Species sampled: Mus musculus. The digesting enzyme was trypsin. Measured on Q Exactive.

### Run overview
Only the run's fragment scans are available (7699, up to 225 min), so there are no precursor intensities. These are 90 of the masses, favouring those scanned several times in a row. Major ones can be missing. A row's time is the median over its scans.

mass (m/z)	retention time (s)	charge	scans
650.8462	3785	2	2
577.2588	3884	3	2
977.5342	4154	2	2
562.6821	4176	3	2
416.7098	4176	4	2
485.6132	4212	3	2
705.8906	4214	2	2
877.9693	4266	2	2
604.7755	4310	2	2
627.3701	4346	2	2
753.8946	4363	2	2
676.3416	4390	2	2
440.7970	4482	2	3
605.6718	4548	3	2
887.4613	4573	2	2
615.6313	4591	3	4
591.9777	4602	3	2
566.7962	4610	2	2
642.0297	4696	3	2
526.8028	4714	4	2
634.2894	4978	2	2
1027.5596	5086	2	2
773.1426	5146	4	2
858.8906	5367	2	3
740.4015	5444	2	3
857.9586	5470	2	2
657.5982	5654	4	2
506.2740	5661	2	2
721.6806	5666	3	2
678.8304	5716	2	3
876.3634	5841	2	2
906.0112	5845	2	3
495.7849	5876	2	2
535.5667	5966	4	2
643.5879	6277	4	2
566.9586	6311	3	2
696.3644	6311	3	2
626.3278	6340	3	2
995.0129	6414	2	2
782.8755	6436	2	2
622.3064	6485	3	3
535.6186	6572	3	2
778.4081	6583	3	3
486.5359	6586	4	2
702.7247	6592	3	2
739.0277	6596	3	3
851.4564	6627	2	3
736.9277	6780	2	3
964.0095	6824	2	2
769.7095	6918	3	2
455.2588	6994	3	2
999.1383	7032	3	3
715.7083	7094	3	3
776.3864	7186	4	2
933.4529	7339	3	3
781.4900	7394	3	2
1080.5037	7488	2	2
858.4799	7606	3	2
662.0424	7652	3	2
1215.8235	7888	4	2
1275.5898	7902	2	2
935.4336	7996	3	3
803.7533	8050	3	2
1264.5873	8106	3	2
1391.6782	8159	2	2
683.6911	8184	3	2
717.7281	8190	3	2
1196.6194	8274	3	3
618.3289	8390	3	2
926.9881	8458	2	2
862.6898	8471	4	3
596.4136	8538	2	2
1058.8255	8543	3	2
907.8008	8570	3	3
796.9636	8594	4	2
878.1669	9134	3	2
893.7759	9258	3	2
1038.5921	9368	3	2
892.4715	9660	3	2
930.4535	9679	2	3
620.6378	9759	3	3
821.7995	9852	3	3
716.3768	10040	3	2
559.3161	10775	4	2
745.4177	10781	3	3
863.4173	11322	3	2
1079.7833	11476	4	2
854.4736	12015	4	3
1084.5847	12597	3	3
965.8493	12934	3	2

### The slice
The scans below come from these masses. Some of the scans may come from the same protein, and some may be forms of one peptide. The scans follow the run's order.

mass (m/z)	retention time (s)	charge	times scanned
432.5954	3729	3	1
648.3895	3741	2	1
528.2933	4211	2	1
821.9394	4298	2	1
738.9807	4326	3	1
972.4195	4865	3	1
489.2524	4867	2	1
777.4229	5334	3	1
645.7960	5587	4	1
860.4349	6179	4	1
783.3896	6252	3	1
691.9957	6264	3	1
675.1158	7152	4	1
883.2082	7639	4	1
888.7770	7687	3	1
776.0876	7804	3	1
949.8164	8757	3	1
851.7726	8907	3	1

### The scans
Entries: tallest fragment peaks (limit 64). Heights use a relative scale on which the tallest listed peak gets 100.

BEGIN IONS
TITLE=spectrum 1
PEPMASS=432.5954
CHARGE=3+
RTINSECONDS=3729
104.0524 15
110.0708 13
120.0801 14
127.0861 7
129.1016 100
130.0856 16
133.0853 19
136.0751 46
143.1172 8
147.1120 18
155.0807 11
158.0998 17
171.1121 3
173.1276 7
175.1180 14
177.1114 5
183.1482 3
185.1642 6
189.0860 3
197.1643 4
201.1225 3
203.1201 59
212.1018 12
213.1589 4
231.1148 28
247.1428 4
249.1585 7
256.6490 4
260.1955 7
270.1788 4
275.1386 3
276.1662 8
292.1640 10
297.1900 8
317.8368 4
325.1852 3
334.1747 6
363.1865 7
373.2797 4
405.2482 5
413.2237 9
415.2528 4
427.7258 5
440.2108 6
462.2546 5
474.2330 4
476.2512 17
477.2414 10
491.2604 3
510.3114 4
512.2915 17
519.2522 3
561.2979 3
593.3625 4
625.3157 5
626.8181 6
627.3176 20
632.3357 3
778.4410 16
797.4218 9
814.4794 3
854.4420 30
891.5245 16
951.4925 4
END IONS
Ranking: {"IYKIGQGYLIK": 0.99}
Source protein: Large ribosomal subunit protein uL3 (Rpl3, P27659)
Peaks accounted for:
147.11: y1 +K
260.20: y2 +I
373.28: y3 +L
593.36: y5 +GY
778.44: y7 +GQ
891.52: y8 +I
510.31: y9++ +K
405.25: b3 +IYK
462.25: b8++
129.10: y1-H2O
130.09: y1-NH3
249.16: a2
334.17: internal GYL
136.08: imm(Y)

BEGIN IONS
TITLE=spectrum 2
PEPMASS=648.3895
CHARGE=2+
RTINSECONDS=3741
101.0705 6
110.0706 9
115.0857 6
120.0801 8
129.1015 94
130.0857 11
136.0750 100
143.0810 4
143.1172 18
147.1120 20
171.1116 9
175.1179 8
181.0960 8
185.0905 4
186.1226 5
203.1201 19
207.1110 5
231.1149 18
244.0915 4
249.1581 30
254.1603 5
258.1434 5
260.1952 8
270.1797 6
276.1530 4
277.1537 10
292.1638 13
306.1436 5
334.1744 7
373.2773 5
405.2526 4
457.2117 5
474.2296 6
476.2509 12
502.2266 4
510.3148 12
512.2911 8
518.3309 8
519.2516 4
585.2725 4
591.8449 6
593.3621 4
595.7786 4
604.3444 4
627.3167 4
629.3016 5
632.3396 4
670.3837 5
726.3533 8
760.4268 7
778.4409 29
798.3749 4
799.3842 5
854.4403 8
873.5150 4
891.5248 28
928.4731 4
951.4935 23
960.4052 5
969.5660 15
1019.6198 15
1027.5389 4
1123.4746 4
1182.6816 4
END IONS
Same neutral mass as scan 1, at another charge and at about the same time. Shared peaks include that scan's y1, y2, y3, y5, y7, y8 and y9++.
Ranking: {"IYKIGQGYLIK": 0.99}
Source protein: Large ribosomal subunit protein uL3 (Rpl3, P27659)
Peaks accounted for:
147.11: y1 +K
260.20: y2 +I
373.28: y3 +L
593.36: y5 +GY
778.44: y7 +GQ
891.52: y8 +I
1019.62: y9 +K
510.31: y9++
1182.68: y10 +Y
591.84: y10++
277.15: b2 +IY
518.33: b4 +KI
760.43: b7 +GQG
129.10: y1-H2O
130.09: y1-NH3
249.16: a2
143.12: internal IG-CO
171.11: internal IG
292.16: internal YK
334.17: internal GYL
101.07: imm(Q)
136.08: imm(Y)

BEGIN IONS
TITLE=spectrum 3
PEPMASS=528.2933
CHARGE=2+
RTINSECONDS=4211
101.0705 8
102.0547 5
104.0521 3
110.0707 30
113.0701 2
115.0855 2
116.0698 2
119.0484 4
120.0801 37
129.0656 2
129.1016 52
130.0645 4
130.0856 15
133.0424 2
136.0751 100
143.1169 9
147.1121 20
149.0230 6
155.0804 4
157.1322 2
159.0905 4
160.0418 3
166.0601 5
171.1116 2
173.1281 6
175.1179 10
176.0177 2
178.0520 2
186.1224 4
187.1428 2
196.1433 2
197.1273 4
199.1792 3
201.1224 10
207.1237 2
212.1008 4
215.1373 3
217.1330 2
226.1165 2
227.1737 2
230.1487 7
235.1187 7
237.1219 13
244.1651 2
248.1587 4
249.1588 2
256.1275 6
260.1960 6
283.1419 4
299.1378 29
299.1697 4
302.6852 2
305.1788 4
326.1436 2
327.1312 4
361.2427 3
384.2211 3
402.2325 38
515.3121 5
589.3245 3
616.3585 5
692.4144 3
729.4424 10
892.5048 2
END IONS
Ranking: {"YYLTLPGTK": 0.99}
Source protein: Dedicator of cytokinesis protein 5 (Dock5, B2RY04)
Peaks accounted for:
147.11: y1 +K
248.16: y2 +T
305.18: y3 +G
402.23: y4 +P
515.31: y5 +L
616.36: y6 +T
729.44: y7 +L
892.50: y8 +Y
327.13: b2 +YY
129.10: y1-H2O
130.09: y1-NH3
230.15: y2-H2O
384.22: y4-H2O
249.16: y5-H2O++
299.14: a2
155.08: internal PG
187.14: internal LT-CO
197.13: internal LT-H2O
215.14: internal LT
256.13: internal PGT
136.08: imm(Y)

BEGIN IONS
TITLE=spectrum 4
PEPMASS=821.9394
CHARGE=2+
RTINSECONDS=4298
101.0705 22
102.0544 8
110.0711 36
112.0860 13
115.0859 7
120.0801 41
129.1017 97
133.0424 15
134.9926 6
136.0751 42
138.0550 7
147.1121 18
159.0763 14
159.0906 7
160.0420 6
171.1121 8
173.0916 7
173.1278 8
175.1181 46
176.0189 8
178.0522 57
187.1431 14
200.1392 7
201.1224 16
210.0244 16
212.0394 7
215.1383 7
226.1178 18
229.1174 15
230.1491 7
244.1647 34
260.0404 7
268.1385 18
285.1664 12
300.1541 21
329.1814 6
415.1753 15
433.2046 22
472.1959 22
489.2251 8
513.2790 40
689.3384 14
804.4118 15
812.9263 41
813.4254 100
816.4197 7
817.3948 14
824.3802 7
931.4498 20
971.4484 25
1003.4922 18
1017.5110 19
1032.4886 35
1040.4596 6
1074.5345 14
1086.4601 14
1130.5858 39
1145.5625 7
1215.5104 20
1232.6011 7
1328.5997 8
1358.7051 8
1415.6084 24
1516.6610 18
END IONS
Ranking: {"QRLDISIQSLGPC(+57.02)R": 0.99}
Source protein: Agrin (Agrn, A2ASQ1)
Peaks accounted for:
175.12: y1 +R
489.23: y4 +GPC(+57.02)
689.34: y6 +SL
817.39: y7 +Q
1017.51: y9 +SI
1130.59: y10 +I
1358.71: y12 +LD
285.17: b2 +QR
513.28: b4 +LD
415.18: y3-NH3
472.20: y4-NH3
268.14: b2-NH3
101.07: a1
812.93: p-H2O++
813.43: p-NH3++
329.18: internal SIQ
112.09: imm(R-NH3)
133.04: imm(C(cam))

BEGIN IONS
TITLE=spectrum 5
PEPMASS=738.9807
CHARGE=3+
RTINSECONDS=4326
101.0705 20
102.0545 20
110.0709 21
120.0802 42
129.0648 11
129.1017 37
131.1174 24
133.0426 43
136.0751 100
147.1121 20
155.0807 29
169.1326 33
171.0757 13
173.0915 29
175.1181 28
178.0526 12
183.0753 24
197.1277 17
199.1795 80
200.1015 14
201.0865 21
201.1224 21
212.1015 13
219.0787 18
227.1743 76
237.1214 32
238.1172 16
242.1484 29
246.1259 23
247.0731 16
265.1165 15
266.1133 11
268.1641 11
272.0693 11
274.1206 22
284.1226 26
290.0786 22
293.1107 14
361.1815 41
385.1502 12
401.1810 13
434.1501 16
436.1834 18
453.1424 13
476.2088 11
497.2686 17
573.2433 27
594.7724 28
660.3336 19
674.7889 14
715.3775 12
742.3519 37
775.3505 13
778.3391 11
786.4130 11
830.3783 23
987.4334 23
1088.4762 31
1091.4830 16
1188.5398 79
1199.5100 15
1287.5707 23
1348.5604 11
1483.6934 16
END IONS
Ranking: {"EATYEC(+57.02)LC(+57.02)PGGFSGLHC(+57.02)EK": 0.90}
Source protein: Agrin (Agrn, A2ASQ1)
Peaks accounted for:
147.11: y1 +K
436.18: y3 +C(+57.02)E
573.24: y4 +H
830.38: y7 +SGL
1091.48: y10 +GGF
1188.54: y11 +P
594.77: y11++
1348.56: y12 +C(+57.02)
674.79: y12++
201.09: b2 +EA
129.10: y1-H2O
183.08: b2-H2O
284.12: b3-H2O
102.05: a1
173.09: a2
212.10: internal PGG
434.15: internal C(+57.02)LC(+57.02)
453.14: internal YEC(+57.02)
110.07: imm(H)
120.08: imm(F)
133.04: imm(C(cam))
136.08: imm(Y)

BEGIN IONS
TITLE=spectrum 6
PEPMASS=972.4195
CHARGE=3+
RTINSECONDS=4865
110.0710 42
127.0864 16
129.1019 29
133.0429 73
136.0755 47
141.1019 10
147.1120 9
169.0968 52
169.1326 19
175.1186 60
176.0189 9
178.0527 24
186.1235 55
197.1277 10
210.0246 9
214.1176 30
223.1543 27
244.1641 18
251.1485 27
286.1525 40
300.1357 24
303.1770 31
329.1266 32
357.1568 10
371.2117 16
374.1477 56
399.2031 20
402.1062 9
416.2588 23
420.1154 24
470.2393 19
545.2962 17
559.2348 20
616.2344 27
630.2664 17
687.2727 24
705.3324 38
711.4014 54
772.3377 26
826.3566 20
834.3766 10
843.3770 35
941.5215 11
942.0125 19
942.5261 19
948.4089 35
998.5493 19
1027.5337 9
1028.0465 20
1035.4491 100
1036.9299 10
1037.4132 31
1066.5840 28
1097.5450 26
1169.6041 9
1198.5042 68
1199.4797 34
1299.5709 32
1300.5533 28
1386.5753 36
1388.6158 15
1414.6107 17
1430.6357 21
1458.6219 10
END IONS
Ranking: {"NVC(+57.02)PAMVAPVC(+57.02)GSDASTYSNEC(+57.02)ELQR": 0.99}
Source protein: Agrin (Agrn, A2ASQ1)
Peaks accounted for:
175.12: y1 +R
303.18: y2 +Q
416.26: y3 +L
545.30: y4 +E
705.33: y5 +C(+57.02)
834.38: y6 +E
948.41: y7 +N
1035.45: y8 +S
1198.50: y9 +Y
1299.57: y10 +T
1386.58: y11 +S
1036.93: y18++
214.12: b2 +NV
374.15: b3 +C(+57.02)
772.34: b7
843.38: b8 +A
1458.62: b14
286.15: y2-NH3
826.36: b8-NH3
186.12: a2
141.10: internal PA-CO
169.10: internal PA
169.13: internal PV-CO
197.13: internal PV
300.14: internal PAM
329.13: internal C(+57.02)PA
357.16: internal VC(+57.02)P
399.20: internal PAMV
420.12: internal C(+57.02)GSD
470.24: internal PAMVA
616.23: internal PVC(+57.02)GSD
133.04: imm(C(cam))
136.08: imm(Y)

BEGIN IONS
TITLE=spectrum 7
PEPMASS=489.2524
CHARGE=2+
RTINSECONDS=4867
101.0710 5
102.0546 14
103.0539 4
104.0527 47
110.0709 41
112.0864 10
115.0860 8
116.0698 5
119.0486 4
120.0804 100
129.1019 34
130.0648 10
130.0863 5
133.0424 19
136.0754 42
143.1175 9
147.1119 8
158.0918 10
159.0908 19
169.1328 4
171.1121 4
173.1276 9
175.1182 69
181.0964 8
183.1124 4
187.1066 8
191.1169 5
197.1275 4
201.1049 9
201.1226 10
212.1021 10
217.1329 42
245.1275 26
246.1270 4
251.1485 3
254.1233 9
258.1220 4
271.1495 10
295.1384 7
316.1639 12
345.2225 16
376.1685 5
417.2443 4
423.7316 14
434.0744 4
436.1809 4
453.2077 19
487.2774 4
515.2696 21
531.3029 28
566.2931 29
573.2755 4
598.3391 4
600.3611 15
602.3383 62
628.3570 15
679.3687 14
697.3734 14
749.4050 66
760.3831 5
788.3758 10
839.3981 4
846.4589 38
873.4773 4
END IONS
Ranking: {"MPFAWAVR": 0.90}
Source protein: Dedicator of cytokinesis protein 10 (Dock10, Q8BZN6)
Peaks accounted for:
175.12: y1 +R
345.22: y3 +AV
531.30: y4 +W
602.34: y5 +A
749.41: y6 +F
846.46: y7 +P
423.73: y7++
376.17: b3 +MPF
158.09: y1-NH3
201.10: a2
143.12: internal AV-CO
171.11: internal AV
217.13: internal PF-CO
245.13: internal PF
258.12: internal AW
316.16: internal PFA
573.28: internal PFAWA
104.05: imm(M)
112.09: imm(R-NH3)
120.08: imm(F)
159.09: imm(W)

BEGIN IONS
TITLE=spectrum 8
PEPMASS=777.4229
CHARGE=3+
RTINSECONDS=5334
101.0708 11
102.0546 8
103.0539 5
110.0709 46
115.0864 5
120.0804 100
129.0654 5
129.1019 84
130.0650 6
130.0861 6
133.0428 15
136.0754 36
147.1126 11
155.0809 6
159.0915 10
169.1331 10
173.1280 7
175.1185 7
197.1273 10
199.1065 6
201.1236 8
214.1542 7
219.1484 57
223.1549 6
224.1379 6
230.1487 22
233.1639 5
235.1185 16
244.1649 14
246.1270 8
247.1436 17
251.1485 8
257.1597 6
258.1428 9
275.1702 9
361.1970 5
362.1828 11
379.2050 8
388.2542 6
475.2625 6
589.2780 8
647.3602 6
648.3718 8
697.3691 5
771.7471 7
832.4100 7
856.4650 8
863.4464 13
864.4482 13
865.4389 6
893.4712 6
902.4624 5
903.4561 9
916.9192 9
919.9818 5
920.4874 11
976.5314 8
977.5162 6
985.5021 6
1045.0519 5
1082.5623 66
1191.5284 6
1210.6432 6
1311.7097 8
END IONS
Ranking: {"QLHLLEDAVTKPELRPC(+57.02)PTL": 0.99}
Source protein: Agrin (Agrn, A2ASQ1)
Peaks accounted for:
856.47: y7
985.50: y8 +E
1082.56: y9 +P
1210.64: y10 +K
1311.71: y11 +T
863.45: y15++
919.98: y16++ +L
976.53: y17++ +L
1045.05: y18++ +H
379.21: b3 +QLH
920.49: b8
647.36: y11-H2O++
697.37: y12-NH3++
224.14: b2-H2O
361.20: b3-H2O
362.18: b3-NH3
475.26: b4-NH3
832.41: b7-NH3
902.46: b8-H2O
903.46: b8-NH3
101.07: a1
214.15: a2
771.75: p-NH3+++
102.05: imm(E)
110.07: imm(H)
133.04: imm(C(cam))

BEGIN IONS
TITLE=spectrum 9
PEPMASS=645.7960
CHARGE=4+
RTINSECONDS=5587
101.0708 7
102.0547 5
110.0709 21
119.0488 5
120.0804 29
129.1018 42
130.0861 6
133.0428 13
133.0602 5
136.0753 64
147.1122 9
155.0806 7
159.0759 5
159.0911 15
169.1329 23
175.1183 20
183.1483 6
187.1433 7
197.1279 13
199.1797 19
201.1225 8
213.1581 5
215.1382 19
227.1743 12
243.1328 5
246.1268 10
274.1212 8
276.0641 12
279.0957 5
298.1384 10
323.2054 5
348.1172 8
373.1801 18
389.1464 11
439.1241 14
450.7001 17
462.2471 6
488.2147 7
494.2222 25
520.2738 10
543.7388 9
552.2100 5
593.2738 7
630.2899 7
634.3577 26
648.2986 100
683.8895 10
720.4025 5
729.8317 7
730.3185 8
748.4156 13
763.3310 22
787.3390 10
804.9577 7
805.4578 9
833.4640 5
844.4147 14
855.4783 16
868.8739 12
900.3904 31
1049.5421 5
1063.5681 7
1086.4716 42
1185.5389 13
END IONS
Ranking: {"KYSDPGPVYDC(+57.02)LVWHDGETWR": 0.99}
Source protein: Tripeptidyl-peptidase 2 (Tpp2, Q64514)
Peaks accounted for:
175.12: y1 +R
462.25: y3 +TW
763.33: y6 +DGE
900.39: y7 +H
450.70: y7++
1086.47: y8 +W
543.74: y8++
1185.54: y9 +V
593.27: y9++
729.83: y11++ +C(+57.02)L
787.34: y12++ +D
868.87: y13++ +Y
494.22: b4
648.30: b6 +PG
373.18: b7++ +P
844.41: b8 +V
630.29: b6-H2O
155.08: internal PG
169.13: internal PV-CO
197.13: internal PV
213.16: internal LV
246.13: internal C(+57.02)L-CO
274.12: internal C(+57.02)L
276.06: internal DC(+57.02)
279.10: internal YD
389.15: internal DC(+57.02)L
439.12: internal YDC(+57.02)
488.21: internal DC(+57.02)LV
552.21: internal YDC(+57.02)L
102.05: imm(E)
110.07: imm(H)
133.04: imm(C(cam))
136.08: imm(Y)
159.09: imm(W)

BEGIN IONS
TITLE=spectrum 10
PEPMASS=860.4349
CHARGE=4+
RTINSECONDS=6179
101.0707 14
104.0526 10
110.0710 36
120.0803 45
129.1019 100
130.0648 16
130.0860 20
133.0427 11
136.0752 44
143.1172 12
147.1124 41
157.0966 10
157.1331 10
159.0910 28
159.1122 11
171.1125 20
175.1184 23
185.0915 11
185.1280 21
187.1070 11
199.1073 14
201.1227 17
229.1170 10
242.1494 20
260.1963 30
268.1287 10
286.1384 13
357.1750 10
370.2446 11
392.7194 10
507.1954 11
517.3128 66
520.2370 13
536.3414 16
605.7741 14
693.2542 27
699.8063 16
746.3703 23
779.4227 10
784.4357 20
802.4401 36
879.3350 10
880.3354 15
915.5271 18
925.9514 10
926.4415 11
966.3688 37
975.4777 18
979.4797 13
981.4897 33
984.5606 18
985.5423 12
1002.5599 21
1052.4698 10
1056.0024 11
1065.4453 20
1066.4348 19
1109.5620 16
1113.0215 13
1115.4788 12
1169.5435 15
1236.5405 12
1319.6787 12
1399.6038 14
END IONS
Ranking: {"KGIAFPTSISVNNC(+57.02)VC(+57.02)HFSPLKSDQDYILK": 0.90}
Source protein: Proliferation-associated protein 2G4 (Pa2g4, P50580)
Peaks accounted for:
147.11: y1 +K
260.20: y2 +L
536.34: y4 +YI
779.42: y6 +QD
981.49: y8 +SD
1109.56: y9 +K
925.95: y15++
975.48: y16++ +V
1169.54: y19++ +NNC(+57.02)
370.24: b4
517.31: b5 +F
802.44: b8 +PTS
915.53: b9 +I
1002.56: b10 +S
129.10: y1-H2O
130.09: y1-NH3
784.44: b8-H2O
392.72: b8-H2O++
984.56: b10-H2O
985.54: b10-NH3
143.12: internal GI-CO
157.13: internal IA-CO
159.11: internal SV-CO
171.11: internal GI
185.13: internal IA
187.11: internal SV
199.11: internal PT
201.12: internal SI
242.15: internal GIA
268.13: internal PTS-H2O
286.14: internal PTS
520.24: internal QDYI
101.07: imm(Q)
110.07: imm(H)
120.08: imm(F)
133.04: imm(C(cam))
136.08: imm(Y)
Probable second peptide in the scan: SPYNNRWYQMGIVSWGEGC(+57.02)DR, charge 3, m/z 859.05; its peaks: y1 175.12, b2 185.09, y4 507.20, y6 693.25, y7 879.34, y8 966.37

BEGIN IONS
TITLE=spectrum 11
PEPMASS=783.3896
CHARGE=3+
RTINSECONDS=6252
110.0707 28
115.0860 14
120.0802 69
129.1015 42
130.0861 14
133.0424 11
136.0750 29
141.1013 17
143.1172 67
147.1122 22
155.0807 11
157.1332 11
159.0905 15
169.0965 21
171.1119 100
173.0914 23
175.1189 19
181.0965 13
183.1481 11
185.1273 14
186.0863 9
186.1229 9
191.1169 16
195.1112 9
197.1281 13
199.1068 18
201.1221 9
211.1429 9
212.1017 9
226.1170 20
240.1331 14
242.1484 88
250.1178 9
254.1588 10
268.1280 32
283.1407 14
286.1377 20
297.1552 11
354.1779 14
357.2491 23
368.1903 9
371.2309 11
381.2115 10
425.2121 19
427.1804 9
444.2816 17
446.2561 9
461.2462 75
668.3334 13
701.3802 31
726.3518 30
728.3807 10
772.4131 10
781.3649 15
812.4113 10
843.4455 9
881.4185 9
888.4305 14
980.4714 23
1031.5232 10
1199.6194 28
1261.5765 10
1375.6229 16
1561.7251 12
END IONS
Ranking: {"GIAFPTSISVNNC(+57.02)VC(+57.02)HFSPLK": 0.99}
Source protein: Proliferation-associated protein 2G4 (Pa2g4, P50580)
Peaks accounted for:
147.11: y1 +K
357.25: y3 +PL
444.28: y4 +S
888.43: y7 +C(+57.02)HF
1261.58: y10 +NC(+57.02)V
1375.62: y11 +N
1561.73: y13 +SV
781.36: y13++
881.42: y15++ +SI
980.47: y17++ +PT
171.11: b2 +GI
242.15: b3 +A
129.10: y1-H2O
130.09: y1-NH3
143.12: a2
157.13: internal IA-CO
181.10: internal PT-H2O
183.15: internal PL-CO
185.13: internal IA
199.11: internal PT
201.12: internal SI
211.14: internal PL
268.13: internal PTS-H2O
286.14: internal PTS
110.07: imm(H)
120.08: imm(F)
133.04: imm(C(cam))

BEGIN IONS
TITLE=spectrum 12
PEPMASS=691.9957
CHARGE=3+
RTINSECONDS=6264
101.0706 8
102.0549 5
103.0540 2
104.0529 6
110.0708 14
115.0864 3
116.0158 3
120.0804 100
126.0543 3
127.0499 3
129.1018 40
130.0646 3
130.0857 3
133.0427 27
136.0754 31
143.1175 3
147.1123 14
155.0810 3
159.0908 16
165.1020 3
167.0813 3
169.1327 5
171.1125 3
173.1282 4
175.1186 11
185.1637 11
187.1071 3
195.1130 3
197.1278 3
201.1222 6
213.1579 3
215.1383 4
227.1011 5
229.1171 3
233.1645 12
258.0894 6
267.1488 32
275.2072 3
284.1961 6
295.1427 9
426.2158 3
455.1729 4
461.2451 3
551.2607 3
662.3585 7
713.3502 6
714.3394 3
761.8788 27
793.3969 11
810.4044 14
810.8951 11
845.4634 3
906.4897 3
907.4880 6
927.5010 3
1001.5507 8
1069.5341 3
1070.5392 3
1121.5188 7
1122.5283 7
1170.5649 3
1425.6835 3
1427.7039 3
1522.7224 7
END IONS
Ranking: {"FFC(+57.02)PPPC(+57.02)VYLMGSGWKK": 0.99}
Source protein: Recombining binding protein suppressor of hairless (Rbpj, P31266)
Peaks accounted for:
147.11: y1 +K
275.21: y2 +K
662.36: y6
793.40: y7 +M
906.49: y8 +L
1069.53: y9 +Y
1425.68: y12 +PC(+57.02)V
713.35: y12++
761.88: y13++ +P
810.40: y14++ +P
295.14: b2 +FF
455.17: b3 +C(+57.02)
129.10: y1-H2O
130.09: y1-NH3
267.15: a2
195.11: internal PP
258.09: internal C(+57.02)P
551.26: internal PPPC(+57.02)V
104.05: imm(M)
120.08: imm(F)
133.04: imm(C(cam))
136.08: imm(Y)
159.09: imm(W)
1070.54: y9 13C

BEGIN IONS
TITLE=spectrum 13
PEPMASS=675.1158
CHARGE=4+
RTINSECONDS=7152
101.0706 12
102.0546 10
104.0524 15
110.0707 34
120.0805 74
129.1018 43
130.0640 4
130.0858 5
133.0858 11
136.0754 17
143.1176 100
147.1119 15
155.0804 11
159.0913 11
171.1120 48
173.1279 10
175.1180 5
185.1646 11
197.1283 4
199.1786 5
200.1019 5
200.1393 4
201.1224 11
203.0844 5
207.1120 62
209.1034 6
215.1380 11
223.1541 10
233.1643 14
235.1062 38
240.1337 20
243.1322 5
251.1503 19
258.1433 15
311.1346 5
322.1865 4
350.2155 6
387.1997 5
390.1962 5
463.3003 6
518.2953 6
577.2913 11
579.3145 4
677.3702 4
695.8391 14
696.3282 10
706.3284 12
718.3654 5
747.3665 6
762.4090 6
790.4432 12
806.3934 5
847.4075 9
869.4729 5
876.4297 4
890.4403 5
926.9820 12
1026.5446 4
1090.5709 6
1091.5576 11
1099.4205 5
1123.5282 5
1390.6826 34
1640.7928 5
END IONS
Ranking: {"AVSFIGNGVVIHLPGLFEEAEKNEK": 0.90}
Source protein: Adenylosuccinate synthetase isozyme 1 (Adss1, P28650)
Peaks accounted for:
147.11: y1 +K
390.20: y3 +NE
718.37: y6 +AEK
240.13: y6+++
847.41: y7 +E
1123.53: y9 +FE
1390.68: y12 +PGL
695.84: y12++
1640.79: y14 +HL
926.98: y16++ +VI
171.11: b2 +AV
258.14: b3 +S
518.30: b5 +FI
1090.57: b21++
129.10: y1-H2O
130.09: y1-NH3
387.20: b4-H2O
143.12: a2
155.08: internal PG
207.11: internal SF-CO
223.15: internal IH-CO
235.11: internal SF
251.15: internal IH
350.22: internal VIH
463.30: internal VIHL
102.05: imm(E)
110.07: imm(H)
120.08: imm(F)

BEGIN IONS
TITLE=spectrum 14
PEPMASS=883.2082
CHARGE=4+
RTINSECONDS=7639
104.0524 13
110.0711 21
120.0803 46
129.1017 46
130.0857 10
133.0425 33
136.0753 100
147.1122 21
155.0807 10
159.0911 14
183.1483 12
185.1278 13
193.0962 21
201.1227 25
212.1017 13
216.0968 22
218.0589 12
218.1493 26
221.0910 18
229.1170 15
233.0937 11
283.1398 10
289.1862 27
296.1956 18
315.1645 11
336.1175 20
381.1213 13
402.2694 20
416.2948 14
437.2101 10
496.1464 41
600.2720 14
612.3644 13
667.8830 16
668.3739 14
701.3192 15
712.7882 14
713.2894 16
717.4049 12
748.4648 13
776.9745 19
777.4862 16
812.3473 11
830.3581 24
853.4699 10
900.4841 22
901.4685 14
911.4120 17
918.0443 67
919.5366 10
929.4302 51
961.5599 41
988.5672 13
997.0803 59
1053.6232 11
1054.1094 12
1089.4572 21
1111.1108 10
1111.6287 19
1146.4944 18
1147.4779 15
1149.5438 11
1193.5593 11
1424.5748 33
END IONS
Ranking: {"EGLHYTEVC(+57.02)GYDIASPNAGPLFRVPITAVIAAK": 0.99}
Source protein: Tripeptidyl-peptidase 2 (Tpp2, Q64514)
Peaks accounted for:
147.11: y1 +K
218.15: y2 +A
289.19: y3 +A
402.27: y4 +I
748.46: y14++
776.97: y15++ +G
918.04: y18++ +PNA
612.36: y18+++
961.56: y19++ +S
997.08: y20++ +A
1053.62: y21++ +I
437.21: b4
600.27: b5 +Y
701.32: b6 +T
830.36: b7 +E
929.43: b8 +V
1089.46: b9 +C(+57.02)
1146.49: b10 +G
1424.57: b12 +YD
712.79: b12++
129.10: y1-H2O
130.09: y1-NH3
201.12: y2-NH3
988.57: y20-NH3++
812.35: b7-H2O
911.41: b8-H2O
155.08: internal GP
185.13: internal IA
193.10: internal GY-CO
212.10: internal PN
218.06: internal C(+57.02)G
221.09: internal GY
229.12: internal EV
283.14: internal PNA
336.12: internal GYD
381.12: internal C(+57.02)GY
496.15: internal C(+57.02)GYD
110.07: imm(H)
120.08: imm(F)
133.04: imm(C(cam))
136.08: imm(Y)
713.29: b12++ 13C

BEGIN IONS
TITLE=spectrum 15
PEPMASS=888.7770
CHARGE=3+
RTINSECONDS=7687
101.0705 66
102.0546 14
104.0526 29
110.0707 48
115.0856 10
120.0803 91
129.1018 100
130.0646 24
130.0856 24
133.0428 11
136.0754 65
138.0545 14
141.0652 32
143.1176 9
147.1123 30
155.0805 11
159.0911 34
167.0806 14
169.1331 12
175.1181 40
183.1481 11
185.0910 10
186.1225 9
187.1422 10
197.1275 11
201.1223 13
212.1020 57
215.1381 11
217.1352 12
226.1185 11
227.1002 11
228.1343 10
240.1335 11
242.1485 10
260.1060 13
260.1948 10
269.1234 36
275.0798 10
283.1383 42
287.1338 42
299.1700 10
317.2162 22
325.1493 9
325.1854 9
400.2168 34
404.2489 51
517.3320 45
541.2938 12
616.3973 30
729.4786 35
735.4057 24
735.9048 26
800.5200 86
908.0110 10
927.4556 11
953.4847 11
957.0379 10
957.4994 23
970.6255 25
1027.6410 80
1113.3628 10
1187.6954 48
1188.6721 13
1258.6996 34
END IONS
Ranking: {"GTQLMNGTSMSSPNAC(+57.02)GGIALVLSGLK": 0.99}
Source protein: Tripeptidyl-peptidase 2 (Tpp2, Q64514)
Peaks accounted for:
147.11: y1 +K
260.19: y2 +L
317.22: y3 +G
404.25: y4 +S
517.33: y5 +L
616.40: y6 +V
729.48: y7 +L
800.52: y8 +A
970.63: y10 +GI
1027.64: y11 +G
1258.70: y13 +AC(+57.02)
735.41: y15++ +PN
287.13: b3 +GTQ
400.22: b4 +L
129.10: y1-H2O
130.09: y1-NH3
141.07: b2-H2O
269.12: b3-H2O
167.08: internal SP-H2O
185.09: internal SP
201.12: internal LS
212.10: internal PN
228.13: internal GGI
242.15: internal QL
275.08: internal C(+57.02)GG
283.14: internal PNA
299.17: internal GGIA
101.07: imm(Q)
104.05: imm(M)
133.04: imm(C(cam))
735.90: y15++ 13C

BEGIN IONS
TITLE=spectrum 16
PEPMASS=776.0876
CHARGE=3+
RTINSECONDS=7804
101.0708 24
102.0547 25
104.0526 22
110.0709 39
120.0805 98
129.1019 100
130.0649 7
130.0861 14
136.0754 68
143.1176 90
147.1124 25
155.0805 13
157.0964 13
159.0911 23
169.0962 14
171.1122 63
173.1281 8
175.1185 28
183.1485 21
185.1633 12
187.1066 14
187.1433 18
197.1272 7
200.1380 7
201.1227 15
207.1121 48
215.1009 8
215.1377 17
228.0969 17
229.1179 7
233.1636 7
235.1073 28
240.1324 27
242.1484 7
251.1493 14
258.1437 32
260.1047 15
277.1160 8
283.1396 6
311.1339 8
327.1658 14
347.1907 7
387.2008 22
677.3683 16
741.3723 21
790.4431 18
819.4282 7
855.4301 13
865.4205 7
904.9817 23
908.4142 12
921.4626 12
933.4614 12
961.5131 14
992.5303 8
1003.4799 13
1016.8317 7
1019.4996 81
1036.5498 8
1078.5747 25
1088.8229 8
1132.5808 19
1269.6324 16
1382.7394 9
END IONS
Relative to scan 13, the neutral mass is about 371.19 Da lighter. The peaks in common include that scan's b2, b3 and y1. Moved by the same mass: that scan's y12 to 1019.50 (y9 here).
Ranking: {"AVSFIGNGVVIHLPGLFEEAEK": 0.99}
Source protein: Adenylosuccinate synthetase isozyme 1 (Adss1, P28650)
Peaks accounted for:
147.11: y1 +K
347.19: y3 +AE
865.42: y7
1019.50: y9 +PG
1132.58: y10 +L
1269.63: y11 +H
1382.74: y12 +I
904.98: y17++
961.51: y18++ +I
1078.57: y20++ +SF
171.11: b2 +AV
258.14: b3 +S
129.10: y1-H2O
130.09: y1-NH3
240.13: b3-H2O
387.20: b4-H2O
143.12: a2
155.08: internal PG
157.10: internal GV
169.10: internal VS-H2O
187.11: internal VS
207.11: internal SF-CO
235.11: internal SF
251.15: internal IH
277.12: internal FE
102.05: imm(E)
110.07: imm(H)
120.08: imm(F)

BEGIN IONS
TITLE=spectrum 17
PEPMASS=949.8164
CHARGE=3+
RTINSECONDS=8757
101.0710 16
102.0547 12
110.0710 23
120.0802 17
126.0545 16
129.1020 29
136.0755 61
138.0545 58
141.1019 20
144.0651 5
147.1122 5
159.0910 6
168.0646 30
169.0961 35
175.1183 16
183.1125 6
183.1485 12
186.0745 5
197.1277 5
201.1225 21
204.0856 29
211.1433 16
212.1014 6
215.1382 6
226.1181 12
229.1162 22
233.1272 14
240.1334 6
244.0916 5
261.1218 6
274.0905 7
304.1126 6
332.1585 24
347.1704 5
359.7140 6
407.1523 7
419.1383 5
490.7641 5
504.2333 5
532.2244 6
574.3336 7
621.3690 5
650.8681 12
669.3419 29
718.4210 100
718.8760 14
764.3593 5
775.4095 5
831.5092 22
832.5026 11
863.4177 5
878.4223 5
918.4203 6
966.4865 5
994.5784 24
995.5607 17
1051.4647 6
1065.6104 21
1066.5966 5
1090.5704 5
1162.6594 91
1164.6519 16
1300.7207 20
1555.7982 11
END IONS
Ranking: {"LDSTDIYNELKETYPAYLPLYVAR": 0.90}
Source protein: Tripeptidyl-peptidase 2 (Tpp2, Q64514)
Peaks accounted for:
175.12: y1 +R
621.37: y5
718.42: y6 +P
359.71: y6++
831.51: y7 +L
994.58: y8 +Y
1065.61: y9 +A
1162.66: y10 +P
1555.80: y13 +ETY
229.12: b2 +LD
532.22: b5 +STD
1051.46: b9
918.42: b16-H2O++
201.12: a2
141.10: internal PA-CO
169.10: internal PA
183.15: internal LP-CO
211.14: internal LP
233.13: internal YP-CO
244.09: internal NE
261.12: internal YP
304.11: internal DST
332.16: internal YPA
407.15: internal YNE
419.14: internal DSTD
102.05: imm(E)
136.08: imm(Y)

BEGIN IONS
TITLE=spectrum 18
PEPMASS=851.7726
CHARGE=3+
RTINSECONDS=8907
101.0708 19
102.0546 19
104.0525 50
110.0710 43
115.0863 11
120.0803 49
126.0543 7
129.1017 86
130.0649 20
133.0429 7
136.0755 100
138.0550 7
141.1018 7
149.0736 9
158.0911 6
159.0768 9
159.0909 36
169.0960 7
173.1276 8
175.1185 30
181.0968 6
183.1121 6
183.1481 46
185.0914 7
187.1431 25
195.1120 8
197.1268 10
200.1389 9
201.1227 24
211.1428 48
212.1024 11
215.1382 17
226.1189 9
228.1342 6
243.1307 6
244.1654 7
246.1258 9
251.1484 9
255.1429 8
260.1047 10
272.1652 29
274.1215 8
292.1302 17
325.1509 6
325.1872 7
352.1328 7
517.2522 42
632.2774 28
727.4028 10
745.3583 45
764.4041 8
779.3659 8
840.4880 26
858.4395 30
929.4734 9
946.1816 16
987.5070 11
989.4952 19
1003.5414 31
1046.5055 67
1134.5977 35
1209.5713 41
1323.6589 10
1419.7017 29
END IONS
Ranking: {"KQAQIASLYMPLYGMLLDNMPR": 0.99}
Source protein: Dedicator of cytokinesis protein 10 (Dock10, Q8BZN6)
Peaks accounted for:
175.12: y1 +R
272.17: y2 +P
517.25: y4 +NM
632.28: y5 +D
745.36: y6 +L
858.44: y7 +L
989.50: y8 +M
1046.51: y9 +G
1209.57: y10 +Y
1419.70: y12 +PL
727.40: b7
840.49: b8 +L
1003.54: b9 +Y
1134.60: b10 +M
158.09: y1-NH3
255.14: y2-NH3
120.08: b2-H2O++
159.08: internal AS
173.13: internal SL-CO
183.11: internal SL-H2O
183.15: internal PL-CO
201.12: internal SL
211.14: internal PL
352.13: internal YGM
101.07: imm(Q)
104.05: imm(M)
136.08: imm(Y)

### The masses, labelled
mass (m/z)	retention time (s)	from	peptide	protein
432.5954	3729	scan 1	IYKIGQGYLIK	Rpl3
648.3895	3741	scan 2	IYKIGQGYLIK	Rpl3
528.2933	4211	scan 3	YYLTLPGTK	Dock5
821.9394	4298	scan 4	QRLDISIQSLGPC(+57.02)R	Agrn
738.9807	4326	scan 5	EATYEC(+57.02)LC(+57.02)PGGFSGLHC(+57.02)EK	Agrn
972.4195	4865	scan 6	NVC(+57.02)PAMVAPVC(+57.02)GSDASTYSNEC(+57.02)ELQR	Agrn
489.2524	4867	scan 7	MPFAWAVR	Dock10
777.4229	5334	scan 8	QLHLLEDAVTKPELRPC(+57.02)PTL	Agrn
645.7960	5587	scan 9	KYSDPGPVYDC(+57.02)LVWHDGETWR	Tpp2
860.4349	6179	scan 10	KGIAFPTSISVNNC(+57.02)VC(+57.02)HFSPLKSDQDYILK	Pa2g4
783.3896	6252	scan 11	GIAFPTSISVNNC(+57.02)VC(+57.02)HFSPLK	Pa2g4
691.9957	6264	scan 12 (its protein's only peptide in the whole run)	FFC(+57.02)PPPC(+57.02)VYLMGSGWKK	Rbpj (rests on one peptide)
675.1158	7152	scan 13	AVSFIGNGVVIHLPGLFEEAEKNEK	Adss1
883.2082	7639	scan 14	EGLHYTEVC(+57.02)GYDIASPNAGPLFRVPITAVIAAK	Tpp2
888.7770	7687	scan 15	GTQLMNGTSMSSPNAC(+57.02)GGIALVLSGLK	Tpp2
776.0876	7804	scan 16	AVSFIGNGVVIHLPGLFEEAEK	Adss1
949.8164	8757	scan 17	LDSTDIYNELKETYPAYLPLYVAR	Tpp2
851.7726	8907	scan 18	KQAQIASLYMPLYGMLLDNMPR	Dock10

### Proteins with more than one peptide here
- Scans 4, 5, 6 and 8: 4 peptides of Agrin (Agrn, A2ASQ1). These scans cover residues 95-120, 852-865, 1722-1740 and 1931-1950 of its 1950 residues.
- Scans 7 and 18: 2 peptides of Dedicator of cytokinesis protein 10 (Dock10, Q8BZN6). These scans cover residues 555-562 and 1197-1218 of its 2187 residues.
- Scans 9, 14, 15 and 17: 4 peptides of Tripeptidyl-peptidase 2 (Tpp2, Q64514). These scans cover residues 187-207, 441-467, 606-638 and 1049-1072 of its 1262 residues.
- Scans 10 and 11: 2 peptides of Proliferation-associated protein 2G4 (Pa2g4, P50580). These scans cover residues 72-101 of its 394 residues.
- Scans 13 and 16: 2 peptides of Adenylosuccinate synthetase isozyme 1 (Adss1, P28650). These scans cover residues 94-118 of its 457 residues.